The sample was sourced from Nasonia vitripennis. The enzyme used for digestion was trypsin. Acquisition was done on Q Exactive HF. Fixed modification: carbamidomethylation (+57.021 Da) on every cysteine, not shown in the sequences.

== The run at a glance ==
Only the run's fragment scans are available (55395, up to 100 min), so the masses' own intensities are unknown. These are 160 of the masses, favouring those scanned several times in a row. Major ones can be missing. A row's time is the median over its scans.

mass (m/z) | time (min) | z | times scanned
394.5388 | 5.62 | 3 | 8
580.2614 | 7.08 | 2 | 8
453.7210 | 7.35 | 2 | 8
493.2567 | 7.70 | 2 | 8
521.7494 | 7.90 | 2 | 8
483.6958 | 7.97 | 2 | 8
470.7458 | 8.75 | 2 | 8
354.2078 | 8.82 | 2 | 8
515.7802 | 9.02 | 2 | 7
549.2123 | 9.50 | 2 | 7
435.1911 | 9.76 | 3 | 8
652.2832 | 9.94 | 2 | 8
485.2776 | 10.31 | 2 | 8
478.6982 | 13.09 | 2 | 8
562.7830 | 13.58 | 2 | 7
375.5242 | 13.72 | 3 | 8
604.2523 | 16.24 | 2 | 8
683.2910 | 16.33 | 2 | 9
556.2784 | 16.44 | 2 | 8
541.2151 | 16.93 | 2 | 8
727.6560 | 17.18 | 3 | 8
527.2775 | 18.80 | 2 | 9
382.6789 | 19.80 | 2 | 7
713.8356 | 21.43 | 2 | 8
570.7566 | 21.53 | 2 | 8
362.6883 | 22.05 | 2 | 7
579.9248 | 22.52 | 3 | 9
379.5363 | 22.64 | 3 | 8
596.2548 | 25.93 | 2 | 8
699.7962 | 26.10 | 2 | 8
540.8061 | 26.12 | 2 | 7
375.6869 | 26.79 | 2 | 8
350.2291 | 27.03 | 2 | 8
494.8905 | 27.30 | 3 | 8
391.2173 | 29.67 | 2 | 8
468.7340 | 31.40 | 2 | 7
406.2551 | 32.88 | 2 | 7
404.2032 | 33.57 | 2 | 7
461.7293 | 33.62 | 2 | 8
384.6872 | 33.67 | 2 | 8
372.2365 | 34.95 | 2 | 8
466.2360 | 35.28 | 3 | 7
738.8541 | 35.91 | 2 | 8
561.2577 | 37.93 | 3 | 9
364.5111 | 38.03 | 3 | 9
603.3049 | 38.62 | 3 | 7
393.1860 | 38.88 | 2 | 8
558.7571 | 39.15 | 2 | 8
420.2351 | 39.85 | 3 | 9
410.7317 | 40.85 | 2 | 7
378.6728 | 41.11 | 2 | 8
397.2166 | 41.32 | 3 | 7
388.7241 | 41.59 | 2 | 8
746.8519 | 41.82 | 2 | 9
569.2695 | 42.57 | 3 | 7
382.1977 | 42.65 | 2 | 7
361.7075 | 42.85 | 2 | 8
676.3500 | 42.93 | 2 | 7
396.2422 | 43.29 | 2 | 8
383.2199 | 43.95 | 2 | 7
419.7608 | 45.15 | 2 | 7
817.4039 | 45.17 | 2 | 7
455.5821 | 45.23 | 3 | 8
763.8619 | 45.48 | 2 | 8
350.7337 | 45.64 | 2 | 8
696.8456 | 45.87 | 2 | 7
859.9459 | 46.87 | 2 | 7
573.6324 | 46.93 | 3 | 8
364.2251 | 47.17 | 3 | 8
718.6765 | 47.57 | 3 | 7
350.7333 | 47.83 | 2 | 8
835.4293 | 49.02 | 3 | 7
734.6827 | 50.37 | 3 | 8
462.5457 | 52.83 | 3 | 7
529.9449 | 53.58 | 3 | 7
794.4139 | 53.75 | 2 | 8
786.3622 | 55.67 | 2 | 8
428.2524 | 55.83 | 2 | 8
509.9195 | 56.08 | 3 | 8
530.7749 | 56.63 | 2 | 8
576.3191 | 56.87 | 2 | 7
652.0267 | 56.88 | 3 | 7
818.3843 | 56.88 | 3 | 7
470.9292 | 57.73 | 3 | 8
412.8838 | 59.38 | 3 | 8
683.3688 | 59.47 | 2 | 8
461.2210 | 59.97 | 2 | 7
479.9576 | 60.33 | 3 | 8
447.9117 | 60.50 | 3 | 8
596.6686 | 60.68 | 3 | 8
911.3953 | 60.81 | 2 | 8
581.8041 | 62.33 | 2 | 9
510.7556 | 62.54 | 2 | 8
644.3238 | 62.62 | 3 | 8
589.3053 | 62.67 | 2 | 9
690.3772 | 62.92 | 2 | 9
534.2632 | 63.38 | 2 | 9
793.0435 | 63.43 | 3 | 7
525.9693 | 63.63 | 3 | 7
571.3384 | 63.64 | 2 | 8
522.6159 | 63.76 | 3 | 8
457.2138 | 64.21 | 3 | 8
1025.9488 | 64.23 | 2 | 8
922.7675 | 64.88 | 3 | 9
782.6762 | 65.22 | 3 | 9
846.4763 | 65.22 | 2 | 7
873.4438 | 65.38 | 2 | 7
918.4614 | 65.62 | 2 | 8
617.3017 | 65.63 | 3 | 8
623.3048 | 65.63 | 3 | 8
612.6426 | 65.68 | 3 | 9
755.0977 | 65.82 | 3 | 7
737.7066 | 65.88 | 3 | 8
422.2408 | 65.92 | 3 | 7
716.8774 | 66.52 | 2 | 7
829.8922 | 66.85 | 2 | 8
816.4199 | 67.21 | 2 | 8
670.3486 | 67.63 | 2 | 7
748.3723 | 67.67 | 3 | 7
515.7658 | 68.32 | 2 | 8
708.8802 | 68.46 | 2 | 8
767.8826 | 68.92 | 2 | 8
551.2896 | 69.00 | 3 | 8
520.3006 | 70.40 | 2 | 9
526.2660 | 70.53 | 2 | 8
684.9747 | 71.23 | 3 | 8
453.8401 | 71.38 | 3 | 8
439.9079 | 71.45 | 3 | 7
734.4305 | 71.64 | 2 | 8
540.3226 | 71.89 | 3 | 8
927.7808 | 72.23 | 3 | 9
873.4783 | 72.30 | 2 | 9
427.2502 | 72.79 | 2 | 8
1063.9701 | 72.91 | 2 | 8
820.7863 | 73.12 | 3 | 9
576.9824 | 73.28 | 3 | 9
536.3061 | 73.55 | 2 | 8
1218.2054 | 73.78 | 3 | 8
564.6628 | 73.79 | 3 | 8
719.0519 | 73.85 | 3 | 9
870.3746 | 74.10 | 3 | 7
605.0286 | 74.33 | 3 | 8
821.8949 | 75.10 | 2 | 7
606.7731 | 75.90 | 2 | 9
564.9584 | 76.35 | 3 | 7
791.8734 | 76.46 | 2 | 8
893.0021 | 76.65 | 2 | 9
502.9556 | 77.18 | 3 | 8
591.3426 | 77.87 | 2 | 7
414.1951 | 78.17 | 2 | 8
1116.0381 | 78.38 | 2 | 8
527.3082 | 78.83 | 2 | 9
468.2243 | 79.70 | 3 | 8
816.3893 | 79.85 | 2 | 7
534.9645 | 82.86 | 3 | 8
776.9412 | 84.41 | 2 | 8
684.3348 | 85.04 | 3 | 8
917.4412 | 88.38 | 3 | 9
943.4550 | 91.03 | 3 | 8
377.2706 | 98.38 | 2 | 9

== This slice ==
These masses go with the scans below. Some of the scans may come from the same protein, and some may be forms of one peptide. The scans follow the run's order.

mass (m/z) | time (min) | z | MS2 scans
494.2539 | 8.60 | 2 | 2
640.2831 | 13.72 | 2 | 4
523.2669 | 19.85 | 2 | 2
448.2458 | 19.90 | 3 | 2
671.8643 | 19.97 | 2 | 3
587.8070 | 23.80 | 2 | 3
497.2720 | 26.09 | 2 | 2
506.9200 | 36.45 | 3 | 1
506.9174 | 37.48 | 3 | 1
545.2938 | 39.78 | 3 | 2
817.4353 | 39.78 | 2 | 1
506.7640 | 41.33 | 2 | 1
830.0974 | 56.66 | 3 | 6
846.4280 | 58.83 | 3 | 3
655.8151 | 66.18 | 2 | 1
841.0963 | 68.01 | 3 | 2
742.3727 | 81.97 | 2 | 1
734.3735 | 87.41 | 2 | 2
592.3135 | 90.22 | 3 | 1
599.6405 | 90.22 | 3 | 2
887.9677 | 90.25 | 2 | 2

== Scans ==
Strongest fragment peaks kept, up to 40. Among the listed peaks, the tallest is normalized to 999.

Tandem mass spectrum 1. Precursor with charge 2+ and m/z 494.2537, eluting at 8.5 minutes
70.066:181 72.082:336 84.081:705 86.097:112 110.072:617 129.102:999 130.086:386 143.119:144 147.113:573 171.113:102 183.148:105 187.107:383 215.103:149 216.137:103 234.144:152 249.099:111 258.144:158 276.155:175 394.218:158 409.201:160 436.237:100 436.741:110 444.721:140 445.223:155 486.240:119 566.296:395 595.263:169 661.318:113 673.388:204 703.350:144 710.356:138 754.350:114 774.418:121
Top hit: VANHGFQSK
P(correct): 0.99
Could also be: nothing close
Source protein: CH-like domain-containing protein (100123853, A0A7M7G9Z5)
Explained peaks: Imm-V at 72.082 | Imm-K-NH3 at 84.081 | Imm-H at 110.072 | y1-H2O at 129.102 | y1-NH3 at 130.086 | a2 at 143.119 | y1 at 147.113 | b2 at 171.113 | y2-H2O at 216.137 | y2 at 234.144 | y7++ at 409.201 | y8++ at 444.721 | y8++ iso1 at 445.223 | y5 at 566.296 | y6 at 703.350

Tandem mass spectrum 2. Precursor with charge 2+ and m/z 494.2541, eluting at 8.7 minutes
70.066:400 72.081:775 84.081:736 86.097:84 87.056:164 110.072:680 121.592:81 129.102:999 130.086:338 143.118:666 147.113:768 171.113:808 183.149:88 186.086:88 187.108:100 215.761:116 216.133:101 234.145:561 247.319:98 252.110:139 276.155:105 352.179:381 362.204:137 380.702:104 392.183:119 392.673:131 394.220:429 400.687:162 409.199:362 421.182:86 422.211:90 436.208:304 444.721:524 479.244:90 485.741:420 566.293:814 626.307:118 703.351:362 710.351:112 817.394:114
Same precursor as scan 1 and at about the same time. The peaks in common include scan 1's b2, y1, y2, y5, y6, y7++ and y8++.
Top hit: VANHGFQSK
P(correct): 0.99
Could also be: nothing close
Source protein: CH-like domain-containing protein (100123853, A0A7M7G9Z5)
Explained peaks: Imm-V at 72.081 | Imm-K-NH3 at 84.081 | Imm-N at 87.056 | Imm-H at 110.072 | y1-H2O at 129.102 | y1-NH3 at 130.086 | a2 at 143.118 | y1 at 147.113 | b2 at 171.113 | AN internal at 186.086 | y2-H2O at 216.133 | y2 at 234.145 | NH internal at 252.110 | y6++ at 352.179 | y3 at 362.204 | a4 at 394.220 | y7-NH3++ at 400.687 | y7++ at 409.199 | b4 at 422.211 | y8-NH3++ at 436.208 | y8++ at 444.721 | precursor-NH3++ at 485.741 | y5 at 566.293 | b6 at 626.307 | y6 at 703.351 | y7 at 817.394

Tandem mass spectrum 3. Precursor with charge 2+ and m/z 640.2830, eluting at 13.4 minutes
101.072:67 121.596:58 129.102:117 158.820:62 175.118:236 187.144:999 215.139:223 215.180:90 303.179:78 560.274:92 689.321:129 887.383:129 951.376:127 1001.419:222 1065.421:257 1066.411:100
Top hit: TLNDM(+15.99)EEQQR
P(correct): 0.99
Could also be: nothing close
Source protein: CH-like domain-containing protein (100123853, A0A7M7G9Z5)
Explained peaks: Imm-Q at 101.072 | y1 at 175.118 | a2 at 187.144 | b2 at 215.139 | y2 at 303.179 | y4 at 560.274 | y5 at 689.321 | y7-CH4SO at 887.383 | y7 at 951.376 | y8-CH4SO at 1001.419 | y8 at 1065.421

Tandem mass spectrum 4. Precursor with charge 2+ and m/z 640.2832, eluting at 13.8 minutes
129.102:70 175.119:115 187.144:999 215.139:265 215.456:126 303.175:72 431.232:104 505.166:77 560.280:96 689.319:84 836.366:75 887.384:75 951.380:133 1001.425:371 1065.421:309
The same precursor as scan 3 and at about the same time. Shared peaks include scan 3's b2, y1, y2, y4, y5, y7 and y8.
Top hit: TLNDM(+15.99)EEQQR
P(correct): 0.99
Could also be: nothing close
Source protein: CH-like domain-containing protein (100123853, A0A7M7G9Z5)
Explained peaks: y1 at 175.119 | a2 at 187.144 | b2 at 215.139 | y2 at 303.175 | y3 at 431.232 | y4 at 560.280 | y5 at 689.319 | y6 at 836.366 | y7-CH4SO at 887.384 | y7 at 951.380 | y8-CH4SO at 1001.425 | y8 at 1065.421

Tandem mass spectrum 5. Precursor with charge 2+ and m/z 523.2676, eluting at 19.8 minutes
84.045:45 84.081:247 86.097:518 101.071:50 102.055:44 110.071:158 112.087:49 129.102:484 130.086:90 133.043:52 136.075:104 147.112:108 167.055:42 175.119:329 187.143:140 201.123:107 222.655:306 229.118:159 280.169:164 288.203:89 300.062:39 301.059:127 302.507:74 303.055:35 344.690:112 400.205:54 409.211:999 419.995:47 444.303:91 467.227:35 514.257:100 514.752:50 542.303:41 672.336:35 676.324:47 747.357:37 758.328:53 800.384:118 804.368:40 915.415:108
Top hit: LDEEDRLR
P(correct): 0.99
Could also be: nothing close
Source protein: CH-like domain-containing protein (100123853, A0A7M7G9Z5)
Explained peaks: Imm-E-H2O at 84.045 | Imm-L/I at 86.097 | Imm-E at 102.055 | Imm-R-NH3 at 112.087 | y1 at 175.119 | a2 at 201.123 | b2 at 229.118 | y4++ at 280.169 | y2 at 288.203 | y5++ at 344.690 | y6-H2O++ at 400.205 | y6++ at 409.211 | y3 at 444.303 | precursor-H2O++ at 514.257 | precursor-NH3++ at 514.752 | y4-NH3 at 542.303 | b6 at 758.328 | y6-NH3 at 800.384 | y7-NH3 at 915.415

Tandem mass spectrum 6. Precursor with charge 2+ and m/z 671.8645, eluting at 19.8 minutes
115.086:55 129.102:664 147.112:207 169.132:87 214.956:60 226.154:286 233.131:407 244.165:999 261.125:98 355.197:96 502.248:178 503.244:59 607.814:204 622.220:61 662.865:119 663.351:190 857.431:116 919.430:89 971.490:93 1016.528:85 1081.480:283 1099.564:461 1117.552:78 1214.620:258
Top hit: KPTSESVQIEPK
P(correct): 0.99
Could also be: nothing close
Source protein: CH-like domain-containing protein (100123853, A0A7M7G9Z5)
Explained peaks: y1-H2O at 129.102 | y1 at 147.112 | b2 at 226.154 | y2 at 244.165 | y3-H2O at 355.197 | y11++ at 607.814 | precursor-NH3++ at 663.351 | b8 at 857.431 | y9 at 1016.528 | b10 at 1099.564 | y11 at 1214.620

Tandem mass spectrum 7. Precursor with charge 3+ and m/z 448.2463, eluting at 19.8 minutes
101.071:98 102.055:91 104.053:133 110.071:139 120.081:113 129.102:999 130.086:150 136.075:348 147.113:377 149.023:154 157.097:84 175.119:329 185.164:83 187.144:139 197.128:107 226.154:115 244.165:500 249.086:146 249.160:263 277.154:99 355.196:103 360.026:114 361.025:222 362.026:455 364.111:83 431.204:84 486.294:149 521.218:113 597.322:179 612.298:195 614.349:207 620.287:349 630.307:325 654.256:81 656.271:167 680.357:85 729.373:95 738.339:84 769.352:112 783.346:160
The same neutral mass as scan 6, in a different charge state and at about the same time. Recurring here: scan 6's b2, y1 and y2.
Top hit: KPTSESVQIEPK
P(correct): 0.99
Could also be: nothing close
Source protein: CH-like domain-containing protein (100123853, A0A7M7G9Z5)
Explained peaks: Imm-Q at 101.071 | Imm-E at 102.055 | y1-H2O at 129.102 | y1-NH3 at 130.086 | y1 at 147.113 | b2 at 226.154 | y2 at 244.165 | y3-H2O at 355.196 | y4 at 486.294 | y5-NH3 at 597.322 | b6-H2O at 612.298 | y5 at 614.349 | b6 at 630.307 | b7 at 729.373

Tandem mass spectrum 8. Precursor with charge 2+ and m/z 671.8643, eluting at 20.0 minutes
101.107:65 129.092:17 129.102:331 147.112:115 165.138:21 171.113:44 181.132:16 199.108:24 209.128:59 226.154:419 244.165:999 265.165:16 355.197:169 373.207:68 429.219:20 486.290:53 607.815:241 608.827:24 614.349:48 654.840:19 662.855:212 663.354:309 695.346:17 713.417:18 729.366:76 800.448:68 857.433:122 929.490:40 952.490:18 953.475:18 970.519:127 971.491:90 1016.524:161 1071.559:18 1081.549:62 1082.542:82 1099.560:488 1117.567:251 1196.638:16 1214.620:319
The same precursor as scan 6 and at about the same time. The peaks in common include that scan's b2, b8, b10, y1, y2, y9, y11 and y11++.
Top hit: KPTSESVQIEPK
P(correct): 0.99
Could also be: nothing close
Source protein: CH-like domain-containing protein (100123853, A0A7M7G9Z5)
Explained peaks: a1 at 101.107 | y1-H2O at 129.102 | y1 at 147.112 | PT-CO internal at 171.113 | PT internal at 199.108 | b2-NH3 at 209.128 | b2 at 226.154 | y2 at 244.165 | y3-H2O at 355.197 | y3 at 373.207 | b8++ at 429.219 | y4 at 486.290 | y11++ at 607.815 | y5 at 614.349 | precursor-H2O++ at 662.855 | precursor-NH3++ at 663.354 | y6 at 713.417 | y7 at 800.448 | b8 at 857.433 | y8 at 929.490 | b9 at 970.519 | y9 at 1016.524 | a10 at 1071.559 | b10-H2O at 1081.549 | b10-NH3 at 1082.542 | b10 at 1099.560 | y10 at 1117.567 | y11 at 1214.620

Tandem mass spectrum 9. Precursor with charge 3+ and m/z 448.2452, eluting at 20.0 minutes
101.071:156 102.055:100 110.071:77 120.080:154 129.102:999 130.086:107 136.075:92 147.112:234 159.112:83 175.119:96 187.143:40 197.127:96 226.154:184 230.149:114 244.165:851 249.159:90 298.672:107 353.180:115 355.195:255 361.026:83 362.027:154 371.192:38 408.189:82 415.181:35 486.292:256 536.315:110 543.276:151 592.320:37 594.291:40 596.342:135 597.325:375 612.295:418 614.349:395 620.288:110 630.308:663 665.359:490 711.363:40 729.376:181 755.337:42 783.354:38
Same neutral mass as scan 8, at another charge and at about the same time. Recurring here: scan 8's b2, y1, y2, y4 and y5.
Top hit: KPTSESVQIEPK
P(correct): 0.99
Could also be: nothing close
Source protein: CH-like domain-containing protein (100123853, A0A7M7G9Z5)
Explained peaks: Imm-Q at 101.071 | Imm-E at 102.055 | y1-H2O at 129.102 | y1-NH3 at 130.086 | y1 at 147.112 | b2 at 226.154 | y2 at 244.165 | y5-H2O++ at 298.672 | QIE-H2O internal at 353.180 | y3-H2O at 355.195 | QIE internal at 371.192 | PTSE internal at 415.181 | y4 at 486.292 | b5 at 543.276 | y5-H2O at 596.342 | y5-NH3 at 597.325 | b6-H2O at 612.295 | y5 at 614.349 | b6 at 630.308 | b7-H2O at 711.363 | b7 at 729.376

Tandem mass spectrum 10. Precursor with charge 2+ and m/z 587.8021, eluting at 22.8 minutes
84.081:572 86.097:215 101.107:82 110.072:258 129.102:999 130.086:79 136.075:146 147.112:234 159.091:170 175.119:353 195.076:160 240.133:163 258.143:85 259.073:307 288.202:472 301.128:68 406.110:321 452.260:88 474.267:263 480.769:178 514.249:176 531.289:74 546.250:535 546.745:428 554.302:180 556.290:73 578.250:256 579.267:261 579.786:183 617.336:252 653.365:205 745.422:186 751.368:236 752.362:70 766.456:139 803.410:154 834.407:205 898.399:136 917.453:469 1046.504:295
Top hit: KENWNTLNR
P(correct): 0.99
Could also be: nothing close
Source protein: CH-like domain-containing protein (100123853, A0A7M7G9Z5)
Explained peaks: Imm-K-NH3 at 84.081 | Imm-L/I at 86.097 | a1 at 101.107 | Imm-W at 159.091 | y1 at 175.119 | b2-H2O at 240.133 | b2 at 258.143 | y5 at 617.336 | y6 at 803.410 | y7 at 917.453 | y8 at 1046.504

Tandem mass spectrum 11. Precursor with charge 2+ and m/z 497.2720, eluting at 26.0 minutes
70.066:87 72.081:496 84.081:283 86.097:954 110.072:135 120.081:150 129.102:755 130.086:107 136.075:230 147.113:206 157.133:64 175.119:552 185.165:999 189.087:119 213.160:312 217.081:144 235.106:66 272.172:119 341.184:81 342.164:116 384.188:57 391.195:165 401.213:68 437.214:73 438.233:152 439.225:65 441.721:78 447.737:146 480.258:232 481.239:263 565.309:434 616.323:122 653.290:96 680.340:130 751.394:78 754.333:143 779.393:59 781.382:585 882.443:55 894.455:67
Top hit: VLTDFRDK
P(correct): 0.99
Could also be: nothing close
Source protein: CH-like domain-containing protein (100123853, A0A7M7G9Z5)
Explained peaks: Imm-V at 72.081 | Imm-K-NH3 at 84.081 | Imm-L/I at 86.097 | Imm-F at 120.081 | y1-H2O at 129.102 | y1-NH3 at 130.086 | y1 at 147.113 | a2 at 185.165 | TD-CO internal at 189.087 | b2 at 213.160 | TD internal at 217.081 | y6++ at 391.195 | y3-NH3 at 401.213 | y7-NH3++ at 439.225 | y7++ at 447.737 | y4 at 565.309 | y5 at 680.340 | y6 at 781.382

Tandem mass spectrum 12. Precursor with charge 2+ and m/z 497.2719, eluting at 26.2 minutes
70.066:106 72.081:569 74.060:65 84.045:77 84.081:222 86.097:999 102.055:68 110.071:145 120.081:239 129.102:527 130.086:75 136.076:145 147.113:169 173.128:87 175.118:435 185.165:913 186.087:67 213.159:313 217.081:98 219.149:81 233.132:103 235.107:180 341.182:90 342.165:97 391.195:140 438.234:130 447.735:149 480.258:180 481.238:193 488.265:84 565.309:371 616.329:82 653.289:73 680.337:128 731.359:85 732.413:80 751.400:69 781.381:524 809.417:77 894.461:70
The same precursor as scan 11 and at about the same time. The peaks in common include scan 11's b2, y1, y4, y5, y6, y6++ and y7++.
Top hit: VLTDFRDK
P(correct): 0.99
Could also be: nothing close
Source protein: CH-like domain-containing protein (100123853, A0A7M7G9Z5)
Explained peaks: Imm-V at 72.081 | Imm-T at 74.060 | Imm-K-NH3 at 84.081 | Imm-L/I at 86.097 | Imm-F at 120.081 | y1-H2O at 129.102 | y1-NH3 at 130.086 | y1 at 147.113 | a2 at 185.165 | b2 at 213.159 | TD internal at 217.081 | y6++ at 391.195 | y7++ at 447.735 | precursor-H2O++ at 488.265 | y4 at 565.309 | y5 at 680.337 | b6 at 732.413 | y6 at 781.381 | y7 at 894.461

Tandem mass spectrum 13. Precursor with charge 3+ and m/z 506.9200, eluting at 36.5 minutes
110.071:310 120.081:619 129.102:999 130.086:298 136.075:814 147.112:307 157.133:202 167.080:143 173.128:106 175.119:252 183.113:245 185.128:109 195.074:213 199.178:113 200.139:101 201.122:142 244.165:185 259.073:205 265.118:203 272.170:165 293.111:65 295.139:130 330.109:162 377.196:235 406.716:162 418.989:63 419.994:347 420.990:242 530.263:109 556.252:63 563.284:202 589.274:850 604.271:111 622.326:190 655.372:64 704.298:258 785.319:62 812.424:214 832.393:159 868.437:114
Top hit: QM(+15.99)AINIKDPDAMR
P(correct): 0.99
Could also be: nothing close
Source protein: CH-like domain-containing protein (100123853, A0A7M7G9Z5)
Explained peaks: y1 at 175.119 | b2-NH3 at 259.073 | y5++ at 295.139 | b3-NH3 at 330.109 | y3 at 377.196 | y9++ at 530.263 | b5-H2O at 556.252 | y5 at 589.274 | y11++ at 622.326 | y6 at 704.298 | y7 at 832.393

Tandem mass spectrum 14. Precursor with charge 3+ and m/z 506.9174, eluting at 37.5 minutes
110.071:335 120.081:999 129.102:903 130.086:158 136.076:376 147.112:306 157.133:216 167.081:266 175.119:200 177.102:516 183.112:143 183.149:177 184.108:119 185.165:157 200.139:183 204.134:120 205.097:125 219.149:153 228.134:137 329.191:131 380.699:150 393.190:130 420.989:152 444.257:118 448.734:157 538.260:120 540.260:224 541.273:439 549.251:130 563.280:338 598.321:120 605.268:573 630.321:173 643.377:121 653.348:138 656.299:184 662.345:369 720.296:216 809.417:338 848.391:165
Top hit: QMAINIKDPDAM(+15.99)R
P(correct): 0.99
Could also be: nothing close
Source protein: CH-like domain-containing protein (100123853, A0A7M7G9Z5)
Explained peaks: y1 at 175.119 | y3-CH4SO at 329.191 | y3 at 393.190 | b8-H2O++ at 448.734 | y9++ at 538.260 | b5-H2O at 540.260 | y5-CH4SO at 541.273 | y11-CH4SO++ at 598.321 | y5 at 605.268 | y11++ at 630.321 | b6-H2O at 653.348 | y6-CH4SO at 656.299 | y6 at 720.296 | y7 at 848.391

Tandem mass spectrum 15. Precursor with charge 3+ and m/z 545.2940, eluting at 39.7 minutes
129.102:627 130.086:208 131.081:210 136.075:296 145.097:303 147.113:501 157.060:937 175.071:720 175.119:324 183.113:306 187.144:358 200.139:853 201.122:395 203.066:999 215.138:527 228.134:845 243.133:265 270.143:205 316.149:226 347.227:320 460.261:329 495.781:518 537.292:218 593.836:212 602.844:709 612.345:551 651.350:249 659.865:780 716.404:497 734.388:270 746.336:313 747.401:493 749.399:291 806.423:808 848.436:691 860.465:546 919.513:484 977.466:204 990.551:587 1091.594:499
Top hit: SDLNLTALGHHQSLK
P(correct): 0.99
Could also be: nothing close
Source protein: CH-like domain-containing protein (100123853, A0A7M7G9Z5)
Explained peaks: y1-H2O at 129.102 | y1-NH3 at 130.086 | y1 at 147.113 | a2 at 175.071 | SL-H2O internal at 183.113 | LT-CO internal at 187.144 | LN-CO internal at 200.139 | SL internal at 201.122 | b2 at 203.066 | LT internal at 215.138 | LN internal at 228.134 | b3 at 316.149 | y3 at 347.227 | y8++ at 460.261 | y9++ at 495.781 | y10-H2O++ at 537.292 | y11-H2O++ at 593.836 | y11++ at 602.844 | y5 at 612.345 | y12-NH3++ at 651.350 | y12++ at 659.865 | y13++ at 716.404 | y6 at 749.399 | y7 at 806.423 | y8 at 919.513 | y9 at 990.551 | y10 at 1091.594

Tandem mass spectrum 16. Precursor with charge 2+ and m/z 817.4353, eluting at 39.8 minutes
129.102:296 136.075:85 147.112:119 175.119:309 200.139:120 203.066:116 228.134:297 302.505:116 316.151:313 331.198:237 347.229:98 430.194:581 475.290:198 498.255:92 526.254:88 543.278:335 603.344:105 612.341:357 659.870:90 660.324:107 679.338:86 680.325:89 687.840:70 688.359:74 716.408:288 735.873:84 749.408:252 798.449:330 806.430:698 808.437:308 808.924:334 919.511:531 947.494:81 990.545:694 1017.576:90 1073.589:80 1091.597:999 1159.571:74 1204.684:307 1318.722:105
Same neutral mass as scan 15, at another charge and at about the same time. Shared peaks include scan 15's y5, y6, y7, y8, y9, y10, y12++ and y13++.
Top hit: SDLNLTALGHHQSLK
P(correct): 0.99
Could also be: nothing close
Source protein: CH-like domain-containing protein (100123853, A0A7M7G9Z5)
Explained peaks: y1-H2O at 129.102 | y1 at 147.112 | LN-CO internal at 200.139 | b2 at 203.066 | LN internal at 228.134 | b3 at 316.151 | y3 at 347.229 | b4 at 430.194 | y4 at 475.290 | b5-NH3 at 526.254 | b5 at 543.278 | y5 at 612.341 | y12++ at 659.870 | b13-NH3++ at 679.338 | b13++ at 687.840 | y13++ at 716.408 | b14-NH3++ at 735.873 | y6 at 749.408 | y7 at 806.430 | precursor-H2O++ at 808.437 | precursor-NH3++ at 808.924 | y8 at 919.511 | y9 at 990.545 | y10-H2O at 1073.589 | y10 at 1091.597 | b11 at 1159.571 | y11 at 1204.684 | y12 at 1318.722

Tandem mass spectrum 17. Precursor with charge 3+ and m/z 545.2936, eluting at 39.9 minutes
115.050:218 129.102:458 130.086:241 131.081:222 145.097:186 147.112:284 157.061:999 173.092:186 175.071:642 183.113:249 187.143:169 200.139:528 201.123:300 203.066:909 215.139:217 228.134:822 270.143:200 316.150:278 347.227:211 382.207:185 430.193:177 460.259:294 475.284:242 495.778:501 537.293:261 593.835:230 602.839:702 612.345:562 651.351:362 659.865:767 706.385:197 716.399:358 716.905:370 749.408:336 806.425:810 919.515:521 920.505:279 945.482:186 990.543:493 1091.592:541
Same precursor as scan 15 and at about the same time. The peaks in common include scan 15's y8, y8++, y9, y9++, y10, y11++, y12++ and y13++.
Top hit: SDLNLTALGHHQSLK
P(correct): 0.99
Could also be: nothing close
Source protein: CH-like domain-containing protein (100123853, A0A7M7G9Z5)
Explained peaks: y1-H2O at 129.102 | y1-NH3 at 130.086 | TA-CO internal at 145.097 | y1 at 147.112 | TA internal at 173.092 | a2 at 175.071 | SL-H2O internal at 183.113 | LT-CO internal at 187.143 | LN-CO internal at 200.139 | SL internal at 201.123 | b2 at 203.066 | LT internal at 215.139 | LN internal at 228.134 | b3 at 316.150 | y3 at 347.227 | b4 at 430.193 | y8++ at 460.259 | y4 at 475.284 | y9++ at 495.778 | y10-H2O++ at 537.293 | y11-H2O++ at 593.835 | y11++ at 602.839 | y5 at 612.345 | y12-NH3++ at 651.351 | y12++ at 659.865 | y13++ at 716.399 | y13++ iso1 at 716.905 | y6 at 749.408 | y7 at 806.425 | y8 at 919.515 | y9 at 990.543 | y10 at 1091.592

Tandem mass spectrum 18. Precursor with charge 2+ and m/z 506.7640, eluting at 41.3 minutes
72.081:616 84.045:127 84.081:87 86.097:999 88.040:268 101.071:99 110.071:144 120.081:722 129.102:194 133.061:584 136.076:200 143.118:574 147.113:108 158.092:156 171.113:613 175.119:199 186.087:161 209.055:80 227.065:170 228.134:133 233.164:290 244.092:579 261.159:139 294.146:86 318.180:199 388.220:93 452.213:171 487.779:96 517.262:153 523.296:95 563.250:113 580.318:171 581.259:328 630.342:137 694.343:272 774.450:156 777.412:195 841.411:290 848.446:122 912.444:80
Top hit: VAFLEGTM(+15.99)K with an M+1 precursor
P(correct): 0.99
Could also be: nothing close
Source protein: CH-like domain-containing protein (100123853, A0A7M7G9Z5)
Explained peaks: Imm-V at 72.081 | Imm-E-H2O at 84.045 | Imm-K-NH3 at 84.081 | Imm-L/I at 86.097 | Imm-F at 120.081 | y1-H2O at 129.102 | a2 at 143.118 | y1 at 147.113 | b2 at 171.113 | FL-CO internal at 233.164 | FL internal at 261.159 | y2 at 294.146 | b3 at 318.180 | y4-CH4SO at 388.220 | y4 at 452.213 | y5-CH4SO at 517.262 | y5-H2O at 563.250 | y5 at 581.259 | y6-CH4SO at 630.342 | y6 at 694.343 | y7-CH4SO at 777.412 | y7 at 841.411 | y8-CH4SO at 848.446 | y8 at 912.444

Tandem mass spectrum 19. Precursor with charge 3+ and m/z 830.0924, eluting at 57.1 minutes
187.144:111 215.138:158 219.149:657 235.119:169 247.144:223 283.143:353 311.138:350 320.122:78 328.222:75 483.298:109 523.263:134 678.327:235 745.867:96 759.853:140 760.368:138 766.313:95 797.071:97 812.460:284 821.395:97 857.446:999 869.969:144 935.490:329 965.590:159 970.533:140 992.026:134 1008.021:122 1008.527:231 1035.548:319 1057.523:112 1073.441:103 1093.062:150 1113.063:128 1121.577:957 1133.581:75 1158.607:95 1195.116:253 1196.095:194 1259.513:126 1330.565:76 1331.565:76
Top hit: FYYPHLVSPHNYIPANSVQNK
P(correct): 0.90
Could also be: VFGDSLMDNRPAGYPLNRPIQK (0.05)
The fragments do not clearly separate these candidates.
Source protein: CH-like domain-containing protein (100123853, A0A7M7G9Z5)
Explained peaks for the first candidate: a2 at 283.143 | b2 at 311.138 | b11++ at 678.327 | b12++ at 759.853 | b6 at 821.395 | y8 at 857.446 | y9 at 970.533 | y18++ at 1008.021 | y18++ iso1 at 1008.527 | y10 at 1133.581

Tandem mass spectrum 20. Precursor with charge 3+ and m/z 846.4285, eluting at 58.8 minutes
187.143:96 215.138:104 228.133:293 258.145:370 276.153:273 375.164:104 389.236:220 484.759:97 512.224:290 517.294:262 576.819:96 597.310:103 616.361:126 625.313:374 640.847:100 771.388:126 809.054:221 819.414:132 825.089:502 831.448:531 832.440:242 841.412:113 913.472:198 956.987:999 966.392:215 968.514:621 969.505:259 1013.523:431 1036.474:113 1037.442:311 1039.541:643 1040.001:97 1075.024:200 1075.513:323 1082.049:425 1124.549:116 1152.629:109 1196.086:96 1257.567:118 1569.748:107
Top hit: INM(+15.99)HLSSETIDQLAHSQVGAIEK
P(correct): 0.99
Could also be: nothing close
Source protein: CH-like domain-containing protein (100123853, A0A7M7G9Z5)
Explained peaks: TI-CO internal at 187.143 | TI internal at 215.138 | b2 at 228.133 | y2-H2O at 258.145 | y2 at 276.153 | b3 at 375.164 | y3 at 389.236 | y9++ at 484.759 | b4 at 512.224 | y5 at 517.294 | y11++ at 576.819 | a5 at 597.310 | y6 at 616.361 | b5 at 625.313 | y12++ at 640.847 | precursor-CH4SO+++ at 825.089 | y8 at 831.448 | y17++ at 913.472 | y18++ at 956.987 | y9 at 968.514 | y19++ at 1013.523 | y10 at 1039.541 | b20++ at 1075.024 | y20++ at 1082.049 | b10-H2O at 1124.549 | y11 at 1152.629 | b22++ at 1196.086 | b11 at 1257.567 | b14 at 1569.748

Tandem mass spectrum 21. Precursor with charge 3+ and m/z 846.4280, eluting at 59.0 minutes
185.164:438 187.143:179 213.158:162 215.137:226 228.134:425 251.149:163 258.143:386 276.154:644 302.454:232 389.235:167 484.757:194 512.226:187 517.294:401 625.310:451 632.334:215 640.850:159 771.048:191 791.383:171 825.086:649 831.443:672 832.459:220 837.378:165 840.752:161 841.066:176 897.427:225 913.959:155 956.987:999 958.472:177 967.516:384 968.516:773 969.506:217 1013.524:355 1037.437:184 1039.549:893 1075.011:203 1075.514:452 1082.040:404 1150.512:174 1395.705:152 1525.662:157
The same precursor as scan 20 and at about the same time. The peaks in common include scan 20's y8, y9, y9++, y10, y12++, y18++, y19++ and y20++.
Top hit: INM(+15.99)HLSSETIDQLAHSQVGAIEK
P(correct): 0.99
Could also be: nothing close
Source protein: CH-like domain-containing protein (100123853, A0A7M7G9Z5)
Explained peaks: TI-CO internal at 187.143 | TI internal at 215.137 | b2 at 228.134 | HL internal at 251.149 | y2-H2O at 258.143 | y2 at 276.154 | y3 at 389.235 | y9++ at 484.757 | b4 at 512.226 | y5 at 517.294 | b5 at 625.310 | y12-NH3++ at 632.334 | y12++ at 640.850 | precursor-CH4SO+++ at 825.086 | y8 at 831.443 | precursor-NH3+++ at 840.752 | b16++ at 897.427 | y18++ at 956.987 | y9 at 968.516 | y19++ at 1013.524 | y10 at 1039.549 | b20++ at 1075.011 | b20++ iso1 at 1075.514 | y20++ at 1082.040 | y13 at 1395.705

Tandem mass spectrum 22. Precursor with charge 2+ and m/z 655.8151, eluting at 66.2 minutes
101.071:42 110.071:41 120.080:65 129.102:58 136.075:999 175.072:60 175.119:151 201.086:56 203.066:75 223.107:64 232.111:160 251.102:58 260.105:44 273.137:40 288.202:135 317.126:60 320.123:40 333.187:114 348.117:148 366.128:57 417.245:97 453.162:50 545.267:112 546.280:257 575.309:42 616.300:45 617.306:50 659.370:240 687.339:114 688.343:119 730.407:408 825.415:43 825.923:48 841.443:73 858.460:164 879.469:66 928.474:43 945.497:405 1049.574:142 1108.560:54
Top hit: DSYSQALEELR
P(correct): 0.99
Could also be: nothing close
Source protein: CH-like domain-containing protein (100123853, A0A7M7G9Z5)
Explained peaks: Imm-Q at 101.071 | Imm-Y at 136.075 | a2 at 175.072 | y1 at 175.119 | b2 at 203.066 | SY-CO internal at 223.107 | SY internal at 251.102 | y2 at 288.202 | b3-H2O at 348.117 | b3 at 366.128 | y3 at 417.245 | b4 at 453.162 | y5 at 659.370 | y6 at 730.407 | y7-NH3 at 841.443 | y7 at 858.460 | y8-NH3 at 928.474 | y8 at 945.497 | y9 at 1108.560
Another precursor seems to contribute: DFGHFYGSSYIAAPDGTR [z=3] - b3 at 320.123 | y3 at 333.187 | y5 at 545.267 | y6 at 616.300 | y7 at 687.339

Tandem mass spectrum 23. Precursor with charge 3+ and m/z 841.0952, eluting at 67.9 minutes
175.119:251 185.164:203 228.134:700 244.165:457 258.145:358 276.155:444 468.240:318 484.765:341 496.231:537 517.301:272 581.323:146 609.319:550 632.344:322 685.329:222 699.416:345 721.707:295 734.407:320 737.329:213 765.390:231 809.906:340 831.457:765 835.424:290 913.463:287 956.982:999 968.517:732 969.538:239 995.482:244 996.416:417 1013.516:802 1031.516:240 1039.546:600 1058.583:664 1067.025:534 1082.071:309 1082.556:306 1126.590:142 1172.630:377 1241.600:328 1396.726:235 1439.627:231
Against scan 21, this peptide measures about 16.00 Da lighter. Shared peaks include scan 21's y2, y5, y8, y9, y9++, y10, y18++ and y19++. Shifted by that mass, divided by the ion's charge: that scan's b4 to 496.231, b5 to 609.319, b20++ to 1067.025.
Top hit: INMHLSSETIDQLAHSQVGAIEK
P(correct): 0.99
Could also be: nothing close
Source protein: CH-like domain-containing protein (100123853, A0A7M7G9Z5)
Explained peaks: b2 at 228.134 | y2-H2O at 258.145 | y2 at 276.155 | a4 at 468.240 | y9++ at 484.765 | b4 at 496.231 | y5 at 517.301 | a5 at 581.323 | b5 at 609.319 | y12-NH3++ at 632.344 | b12++ at 685.329 | y20+++ at 721.707 | y21+++ at 765.390 | y8 at 831.457 | precursor-NH3+++ at 835.424 | y17++ at 913.463 | y18++ at 956.982 | y9 at 968.517 | y19++ at 1013.516 | b19++ at 1031.516 | y10 at 1039.546 | b20++ at 1067.025 | y20++ at 1082.071 | b11 at 1241.600

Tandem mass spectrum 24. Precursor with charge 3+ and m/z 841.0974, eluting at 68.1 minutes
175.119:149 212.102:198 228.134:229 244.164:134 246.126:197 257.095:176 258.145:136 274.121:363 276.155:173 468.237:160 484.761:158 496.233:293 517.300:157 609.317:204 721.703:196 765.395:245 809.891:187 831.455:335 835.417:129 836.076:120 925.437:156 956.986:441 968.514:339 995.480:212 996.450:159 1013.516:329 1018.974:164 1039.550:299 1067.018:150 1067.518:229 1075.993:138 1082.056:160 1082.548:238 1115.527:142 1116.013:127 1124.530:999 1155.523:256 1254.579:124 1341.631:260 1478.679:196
Same precursor as scan 23 and at about the same time. Recurring here: scan 23's y8, y9, y9++, y10, y18++, y19++, y20++ and y20+++.
Top hit: INMHLSSETIDQLAHSQVGAIEK
P(correct): 0.90
Could also be: nothing close
Source protein: CH-like domain-containing protein (100123853, A0A7M7G9Z5)
Explained peaks: b2 at 228.134 | y2-H2O at 258.145 | y2 at 276.155 | a4 at 468.237 | y9++ at 484.761 | b4 at 496.233 | y5 at 517.300 | b5 at 609.317 | y20+++ at 721.703 | y8 at 831.455 | precursor-NH3+++ at 835.417 | y18++ at 956.986 | y9 at 968.514 | b9-NH3 at 996.450 | y19++ at 1013.516 | y10 at 1039.550 | b20++ at 1067.018 | b20++ iso1 at 1067.518 | y20++ at 1082.056

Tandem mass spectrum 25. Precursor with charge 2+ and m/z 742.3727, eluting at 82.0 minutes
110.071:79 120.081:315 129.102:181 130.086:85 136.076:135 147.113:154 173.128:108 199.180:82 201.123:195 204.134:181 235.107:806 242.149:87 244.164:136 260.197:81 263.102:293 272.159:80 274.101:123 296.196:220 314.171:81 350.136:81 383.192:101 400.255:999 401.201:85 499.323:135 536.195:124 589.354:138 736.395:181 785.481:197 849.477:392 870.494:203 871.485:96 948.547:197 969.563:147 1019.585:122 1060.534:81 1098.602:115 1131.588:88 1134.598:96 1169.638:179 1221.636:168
Top hit: DFSDAVLM(+15.99)SEILK
P(correct): 0.99
Could also be: nothing close
Source protein: CH-like domain-containing protein (100123853, A0A7M7G9Z5)
Explained peaks: Imm-F at 120.081 | y1-H2O at 129.102 | y1-NH3 at 130.086 | y1 at 147.113 | a2 at 235.107 | y2 at 260.197 | b2 at 263.102 | SDA internal at 274.101 | b3 at 350.136 | b5 at 536.195 | y5 at 589.354 | y6 at 736.395 | y7-CH4SO at 785.481 | y7 at 849.477 | y8 at 948.547 | y9 at 1019.585 | y10 at 1134.598 | y11 at 1221.636
Another precursor seems to contribute: ISIAEVEEIVPVGK [z=2] - b2 at 201.123 | y2 at 204.134 | y4 at 400.255 | y5 at 499.323 | y8 at 870.494 | y9 at 969.563 | y10 at 1098.602 | y11 at 1169.638

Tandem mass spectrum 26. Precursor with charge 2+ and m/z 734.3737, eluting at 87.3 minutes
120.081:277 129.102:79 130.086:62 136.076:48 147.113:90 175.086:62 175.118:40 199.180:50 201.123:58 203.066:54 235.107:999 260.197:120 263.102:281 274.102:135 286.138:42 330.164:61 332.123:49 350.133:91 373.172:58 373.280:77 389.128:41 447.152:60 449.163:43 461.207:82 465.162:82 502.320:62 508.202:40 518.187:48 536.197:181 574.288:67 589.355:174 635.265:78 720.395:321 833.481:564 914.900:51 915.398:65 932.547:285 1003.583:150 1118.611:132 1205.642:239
Against scan 25, the neutral mass is about 16.00 Da lighter. Shared peaks include that scan's b2, b3, b5, y1, y2 and y5. Moved by the same mass: scan 25's y6 to 720.395, y7 to 833.481, y8 to 932.547, y9 to 1003.583, y10 to 1118.611.
Top hit: DFSDAVLMSEILK
P(correct): 0.99
Could also be: nothing close
Source protein: CH-like domain-containing protein (100123853, A0A7M7G9Z5)
Explained peaks: Imm-F at 120.081 | y1-H2O at 129.102 | y1-NH3 at 130.086 | y1 at 147.113 | SD internal at 203.066 | a2 at 235.107 | y2 at 260.197 | b2 at 263.102 | SDA internal at 274.102 | DAV internal at 286.138 | SEI internal at 330.164 | b3-H2O at 332.123 | b3 at 350.133 | SDAV internal at 373.172 | y3 at 373.280 | b4-H2O at 447.152 | LMSE internal at 461.207 | b4 at 465.162 | y4 at 502.320 | a5 at 508.202 | b5-H2O at 518.187 | b5 at 536.197 | y5 at 589.355 | b6 at 635.265 | y6 at 720.395 | y7 at 833.481 | y8 at 932.547 | y9 at 1003.583 | y10 at 1118.611 | y11 at 1205.642

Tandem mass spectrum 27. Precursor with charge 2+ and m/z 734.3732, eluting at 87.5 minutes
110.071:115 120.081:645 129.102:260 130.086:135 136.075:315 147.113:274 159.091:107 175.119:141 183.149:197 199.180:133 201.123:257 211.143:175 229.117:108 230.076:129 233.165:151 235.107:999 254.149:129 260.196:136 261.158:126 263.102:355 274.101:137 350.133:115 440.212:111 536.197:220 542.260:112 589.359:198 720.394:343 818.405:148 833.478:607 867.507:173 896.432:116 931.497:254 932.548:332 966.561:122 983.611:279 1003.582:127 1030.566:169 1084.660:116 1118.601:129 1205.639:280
Same precursor as scan 26 and at about the same time. Recurring here: scan 26's y2, y5, y6, y7, y8, y9, y10 and y11.
Top hit: DFSDAVLMSEILK
P(correct): 0.99
Could also be: nothing close
Source protein: CH-like domain-containing protein (100123853, A0A7M7G9Z5)
Explained peaks: Imm-F at 120.081 | y1-H2O at 129.102 | y1-NH3 at 130.086 | y1 at 147.113 | a2 at 235.107 | y2 at 260.196 | b2 at 263.102 | SDA internal at 274.101 | b3 at 350.133 | b5 at 536.197 | y5 at 589.359 | y6 at 720.394 | y7 at 833.478 | y8 at 932.548 | y9 at 1003.582 | y10 at 1118.601 | y11 at 1205.639

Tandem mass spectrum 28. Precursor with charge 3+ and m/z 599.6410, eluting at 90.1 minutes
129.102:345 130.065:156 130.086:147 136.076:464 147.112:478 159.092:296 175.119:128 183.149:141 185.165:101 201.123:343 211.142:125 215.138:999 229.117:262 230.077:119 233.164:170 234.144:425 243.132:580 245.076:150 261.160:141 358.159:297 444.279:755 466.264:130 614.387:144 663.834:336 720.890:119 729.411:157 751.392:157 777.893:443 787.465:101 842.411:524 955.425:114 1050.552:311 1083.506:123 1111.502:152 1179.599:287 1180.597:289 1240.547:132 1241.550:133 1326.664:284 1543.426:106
Top hit: IEDIFEWIDGIPLSK with a sodium ion in place of a proton (+21.982 Da); the site is not settled
P(correct): 0.90
Could also be: nothing close
Source protein: CH-like domain-containing protein (100123853, A0A7M7G9Z5)
Explained peaks: y1-H2O at 129.102 | y1-NH3 at 130.086 | y1 at 147.112 | Imm-W at 159.092 | IP-CO internal at 183.149 | LS internal at 201.123 | IP internal at 211.142 | a2 at 215.138 | DI internal at 229.117 | IF-CO internal at 233.164 | y2 at 234.144 | b2 at 243.132 | ED internal at 245.076 | IF internal at 261.160 | b3 at 358.159 | y4 at 444.279 | y6 at 614.387 | y11++ at 663.834 | y7 at 751.392 | y13++ at 777.893 | y14++ at 842.411 | y9 at 1050.552 | y10 at 1179.599 | y10 iso1 at 1180.597 | b10 at 1240.547 | b10 iso1 at 1241.550 | y11 at 1326.664

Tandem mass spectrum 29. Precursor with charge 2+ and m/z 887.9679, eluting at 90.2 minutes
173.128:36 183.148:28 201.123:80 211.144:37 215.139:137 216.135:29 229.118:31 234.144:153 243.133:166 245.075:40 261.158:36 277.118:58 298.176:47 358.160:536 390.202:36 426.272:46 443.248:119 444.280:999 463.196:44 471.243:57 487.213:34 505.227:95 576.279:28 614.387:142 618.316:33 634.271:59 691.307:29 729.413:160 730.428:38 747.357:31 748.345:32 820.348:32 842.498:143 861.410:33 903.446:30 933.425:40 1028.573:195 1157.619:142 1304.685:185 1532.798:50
Against scan 28, this peptide measures about 21.98 Da lighter. Shared peaks include that scan's b2, b3, y2, y4 and y6. Moved by the same mass: scan 28's y7 to 729.413, y9 to 1028.573, y10 to 1157.619, y11 to 1304.685.
Top hit: IEDIFEWIDGIPLSK
P(correct): 0.99
Could also be: nothing close
Source protein: CH-like domain-containing protein (100123853, A0A7M7G9Z5)
Explained peaks: LS-CO internal at 173.128 | IP-CO internal at 183.148 | LS internal at 201.123 | IP internal at 211.144 | a2 at 215.139 | y2-H2O at 216.135 | DI internal at 229.118 | y2 at 234.144 | b2 at 243.133 | ED internal at 245.075 | IF internal at 261.158 | FE internal at 277.118 | PLS internal at 298.176 | b3 at 358.160 | IFE internal at 390.202 | y4-H2O at 426.272 | a4 at 443.248 | y4 at 444.280 | FEW internal at 463.196 | b4 at 471.243 | EDIF internal at 505.227 | IFEW internal at 576.279 | y6 at 614.387 | b5 at 618.316 | y7 at 729.413 | b6 at 747.357 | y8 at 842.498 | b7 at 933.425 | y9 at 1028.573 | y10 at 1157.619 | y11 at 1304.685 | y13 at 1532.798

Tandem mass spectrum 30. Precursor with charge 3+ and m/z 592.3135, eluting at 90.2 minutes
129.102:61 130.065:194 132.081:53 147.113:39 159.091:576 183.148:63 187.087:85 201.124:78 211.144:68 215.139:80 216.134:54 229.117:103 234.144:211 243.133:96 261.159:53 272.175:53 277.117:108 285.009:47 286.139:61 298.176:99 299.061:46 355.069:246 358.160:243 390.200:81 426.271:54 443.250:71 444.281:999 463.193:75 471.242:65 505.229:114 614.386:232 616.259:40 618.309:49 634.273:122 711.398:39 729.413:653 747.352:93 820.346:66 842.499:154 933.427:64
The same neutral mass as scan 29, in a different charge state and at about the same time. The peaks in common include that scan's b5, b6, b7, y2, y4, y6, y7 and y8.
Top hit: IEDIFEWIDGIPLSK
P(correct): 0.99
Could also be: nothing close
Source protein: CH-like domain-containing protein (100123853, A0A7M7G9Z5)
Explained peaks: y1-H2O at 129.102 | y1 at 147.113 | Imm-W at 159.091 | IP-CO internal at 183.148 | LS internal at 201.124 | IP internal at 211.144 | a2 at 215.139 | y2-H2O at 216.134 | DI internal at 229.117 | y2 at 234.144 | b2 at 243.133 | IF internal at 261.159 | FE internal at 277.117 | IDG internal at 286.139 | PLS internal at 298.176 | b3 at 358.160 | IFE internal at 390.200 | y4-H2O at 426.271 | a4 at 443.250 | y4 at 444.281 | FEW internal at 463.193 | b4 at 471.242 | EDIF internal at 505.229 | y6 at 614.386 | b5 at 618.309 | y7-H2O at 711.398 | y7 at 729.413 | b6 at 747.352 | y8 at 842.499 | b7 at 933.427

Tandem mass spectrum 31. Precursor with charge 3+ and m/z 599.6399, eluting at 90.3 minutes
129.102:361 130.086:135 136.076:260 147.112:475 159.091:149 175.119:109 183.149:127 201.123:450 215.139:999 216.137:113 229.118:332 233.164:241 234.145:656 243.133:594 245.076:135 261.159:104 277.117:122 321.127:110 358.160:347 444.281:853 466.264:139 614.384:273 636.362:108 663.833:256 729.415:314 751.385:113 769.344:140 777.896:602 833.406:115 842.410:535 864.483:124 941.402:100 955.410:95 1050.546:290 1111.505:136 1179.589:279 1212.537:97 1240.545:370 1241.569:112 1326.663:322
Same precursor as scan 28 and at about the same time. Recurring here: that scan's y6, y7, y9, y10, y11, y11++, y13++ and y14++.
Top hit: IEDIFEWIDGIPLSK + a sodium ion in place of a proton (+21.982 Da) (site open)
P(correct): 0.90
Could also be: nothing close
Source protein: CH-like domain-containing protein (100123853, A0A7M7G9Z5)
Explained peaks: y1-H2O at 129.102 | y1-NH3 at 130.086 | y1 at 147.112 | Imm-W at 159.091 | LS internal at 201.123 | a2 at 215.139 | y2-H2O at 216.137 | DI internal at 229.118 | IF-CO internal at 233.164 | y2 at 234.145 | b2 at 243.133 | ED internal at 245.076 | IF internal at 261.159 | FE internal at 277.117 | b3 at 358.160 | y4 at 444.281 | y6 at 614.384 | y11++ at 663.833 | y7 at 751.385 | y13++ at 777.896 | y14-H2O++ at 833.406 | y14++ at 842.410 | y8 at 864.483 | y9 at 1050.546 | y10 at 1179.589 | b10 at 1240.545 | y11 at 1326.663

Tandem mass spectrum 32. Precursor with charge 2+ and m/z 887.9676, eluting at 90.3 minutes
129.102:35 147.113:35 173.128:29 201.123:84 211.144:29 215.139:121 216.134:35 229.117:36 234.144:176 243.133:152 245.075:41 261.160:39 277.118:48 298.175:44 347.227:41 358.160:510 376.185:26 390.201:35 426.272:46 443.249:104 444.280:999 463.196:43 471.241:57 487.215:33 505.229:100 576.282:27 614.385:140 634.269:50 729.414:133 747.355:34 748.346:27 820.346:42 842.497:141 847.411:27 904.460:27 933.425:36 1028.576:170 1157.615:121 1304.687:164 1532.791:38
Same precursor as scan 29 and at about the same time. Shared peaks include that scan's y4, y6, y7, y8, y9, y10, y11 and y13.
Top hit: IEDIFEWIDGIPLSK
P(correct): 0.99
Could also be: nothing close
Source protein: CH-like domain-containing protein (100123853, A0A7M7G9Z5)
Explained peaks: y1-H2O at 129.102 | y1 at 147.113 | LS-CO internal at 173.128 | LS internal at 201.123 | IP internal at 211.144 | a2 at 215.139 | y2-H2O at 216.134 | DI internal at 229.117 | y2 at 234.144 | b2 at 243.133 | ED internal at 245.075 | IF internal at 261.160 | FE internal at 277.118 | PLS internal at 298.175 | y3 at 347.227 | b3 at 358.160 | DIF internal at 376.185 | IFE internal at 390.201 | y4-H2O at 426.272 | a4 at 443.249 | y4 at 444.280 | FEW internal at 463.196 | b4 at 471.241 | EDIF internal at 505.229 | IFEW internal at 576.282 | y6 at 614.385 | y7 at 729.414 | b6 at 747.355 | y8 at 842.497 | b7 at 933.425 | y9 at 1028.576 | y10 at 1157.615 | y11 at 1304.687 | y13 at 1532.791

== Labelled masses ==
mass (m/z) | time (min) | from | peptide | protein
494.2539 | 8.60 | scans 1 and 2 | VANHGFQSK | CH-like domain-containing protein (A0A7M7G9Z5)
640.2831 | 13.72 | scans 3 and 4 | TLNDM(+15.99)EEQQR | CH-like domain-containing protein (A0A7M7G9Z5)
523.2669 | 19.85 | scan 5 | LDEEDRLR | CH-like domain-containing protein (A0A7M7G9Z5)
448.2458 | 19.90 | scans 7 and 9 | KPTSESVQIEPK | CH-like domain-containing protein (A0A7M7G9Z5)
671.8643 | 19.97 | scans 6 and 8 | KPTSESVQIEPK | CH-like domain-containing protein (A0A7M7G9Z5)
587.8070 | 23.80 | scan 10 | KENWNTLNR | CH-like domain-containing protein (A0A7M7G9Z5)
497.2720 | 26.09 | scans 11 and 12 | VLTDFRDK | CH-like domain-containing protein (A0A7M7G9Z5)
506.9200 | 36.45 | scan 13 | QM(+15.99)AINIKDPDAMR | CH-like domain-containing protein (A0A7M7G9Z5)
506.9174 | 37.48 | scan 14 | QMAINIKDPDAM(+15.99)R | CH-like domain-containing protein (A0A7M7G9Z5)
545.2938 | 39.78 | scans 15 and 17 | SDLNLTALGHHQSLK | CH-like domain-containing protein (A0A7M7G9Z5)
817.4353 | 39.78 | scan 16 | SDLNLTALGHHQSLK | CH-like domain-containing protein (A0A7M7G9Z5)
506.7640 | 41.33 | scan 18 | VAFLEGTM(+15.99)K with an M+1 precursor | CH-like domain-containing protein (A0A7M7G9Z5)
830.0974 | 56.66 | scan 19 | FYYPHLVSPHNYIPANSVQNK | CH-like domain-containing protein (A0A7M7G9Z5)
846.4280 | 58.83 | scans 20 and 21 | INM(+15.99)HLSSETIDQLAHSQVGAIEK | CH-like domain-containing protein (A0A7M7G9Z5)
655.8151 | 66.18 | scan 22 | DSYSQALEELR | CH-like domain-containing protein (A0A7M7G9Z5)
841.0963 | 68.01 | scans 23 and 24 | INMHLSSETIDQLAHSQVGAIEK | CH-like domain-containing protein (A0A7M7G9Z5)
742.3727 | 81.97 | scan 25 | DFSDAVLM(+15.99)SEILK | CH-like domain-containing protein (A0A7M7G9Z5)
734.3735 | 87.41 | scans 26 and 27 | DFSDAVLMSEILK | CH-like domain-containing protein (A0A7M7G9Z5)
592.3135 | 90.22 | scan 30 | IEDIFEWIDGIPLSK | CH-like domain-containing protein (A0A7M7G9Z5)
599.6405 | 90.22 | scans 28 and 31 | IEDIFEWIDGIPLSK and a sodium ion in place of a proton (+21.982 Da), position not fixed by the fragments | CH-like domain-containing protein (A0A7M7G9Z5)
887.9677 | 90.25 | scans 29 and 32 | IEDIFEWIDGIPLSK | CH-like domain-containing protein (A0A7M7G9Z5)

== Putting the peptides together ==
- Scans 1, 2, 3, 4, 5, 6, 7, 8, 9, 10, 11, 12, 13, 14, 15, 16, 17, 18, 19, 20, 21, 22, 23, 24, 25, 26, 27, 28, 29, 30, 31 and 32: 14 peptides of CH-like domain-containing protein (100123853, A0A7M7G9Z5). These scans cover residues 2-10, 31-45, 53-95, 101-159, 204-244 and 257-265 of its 312 residues.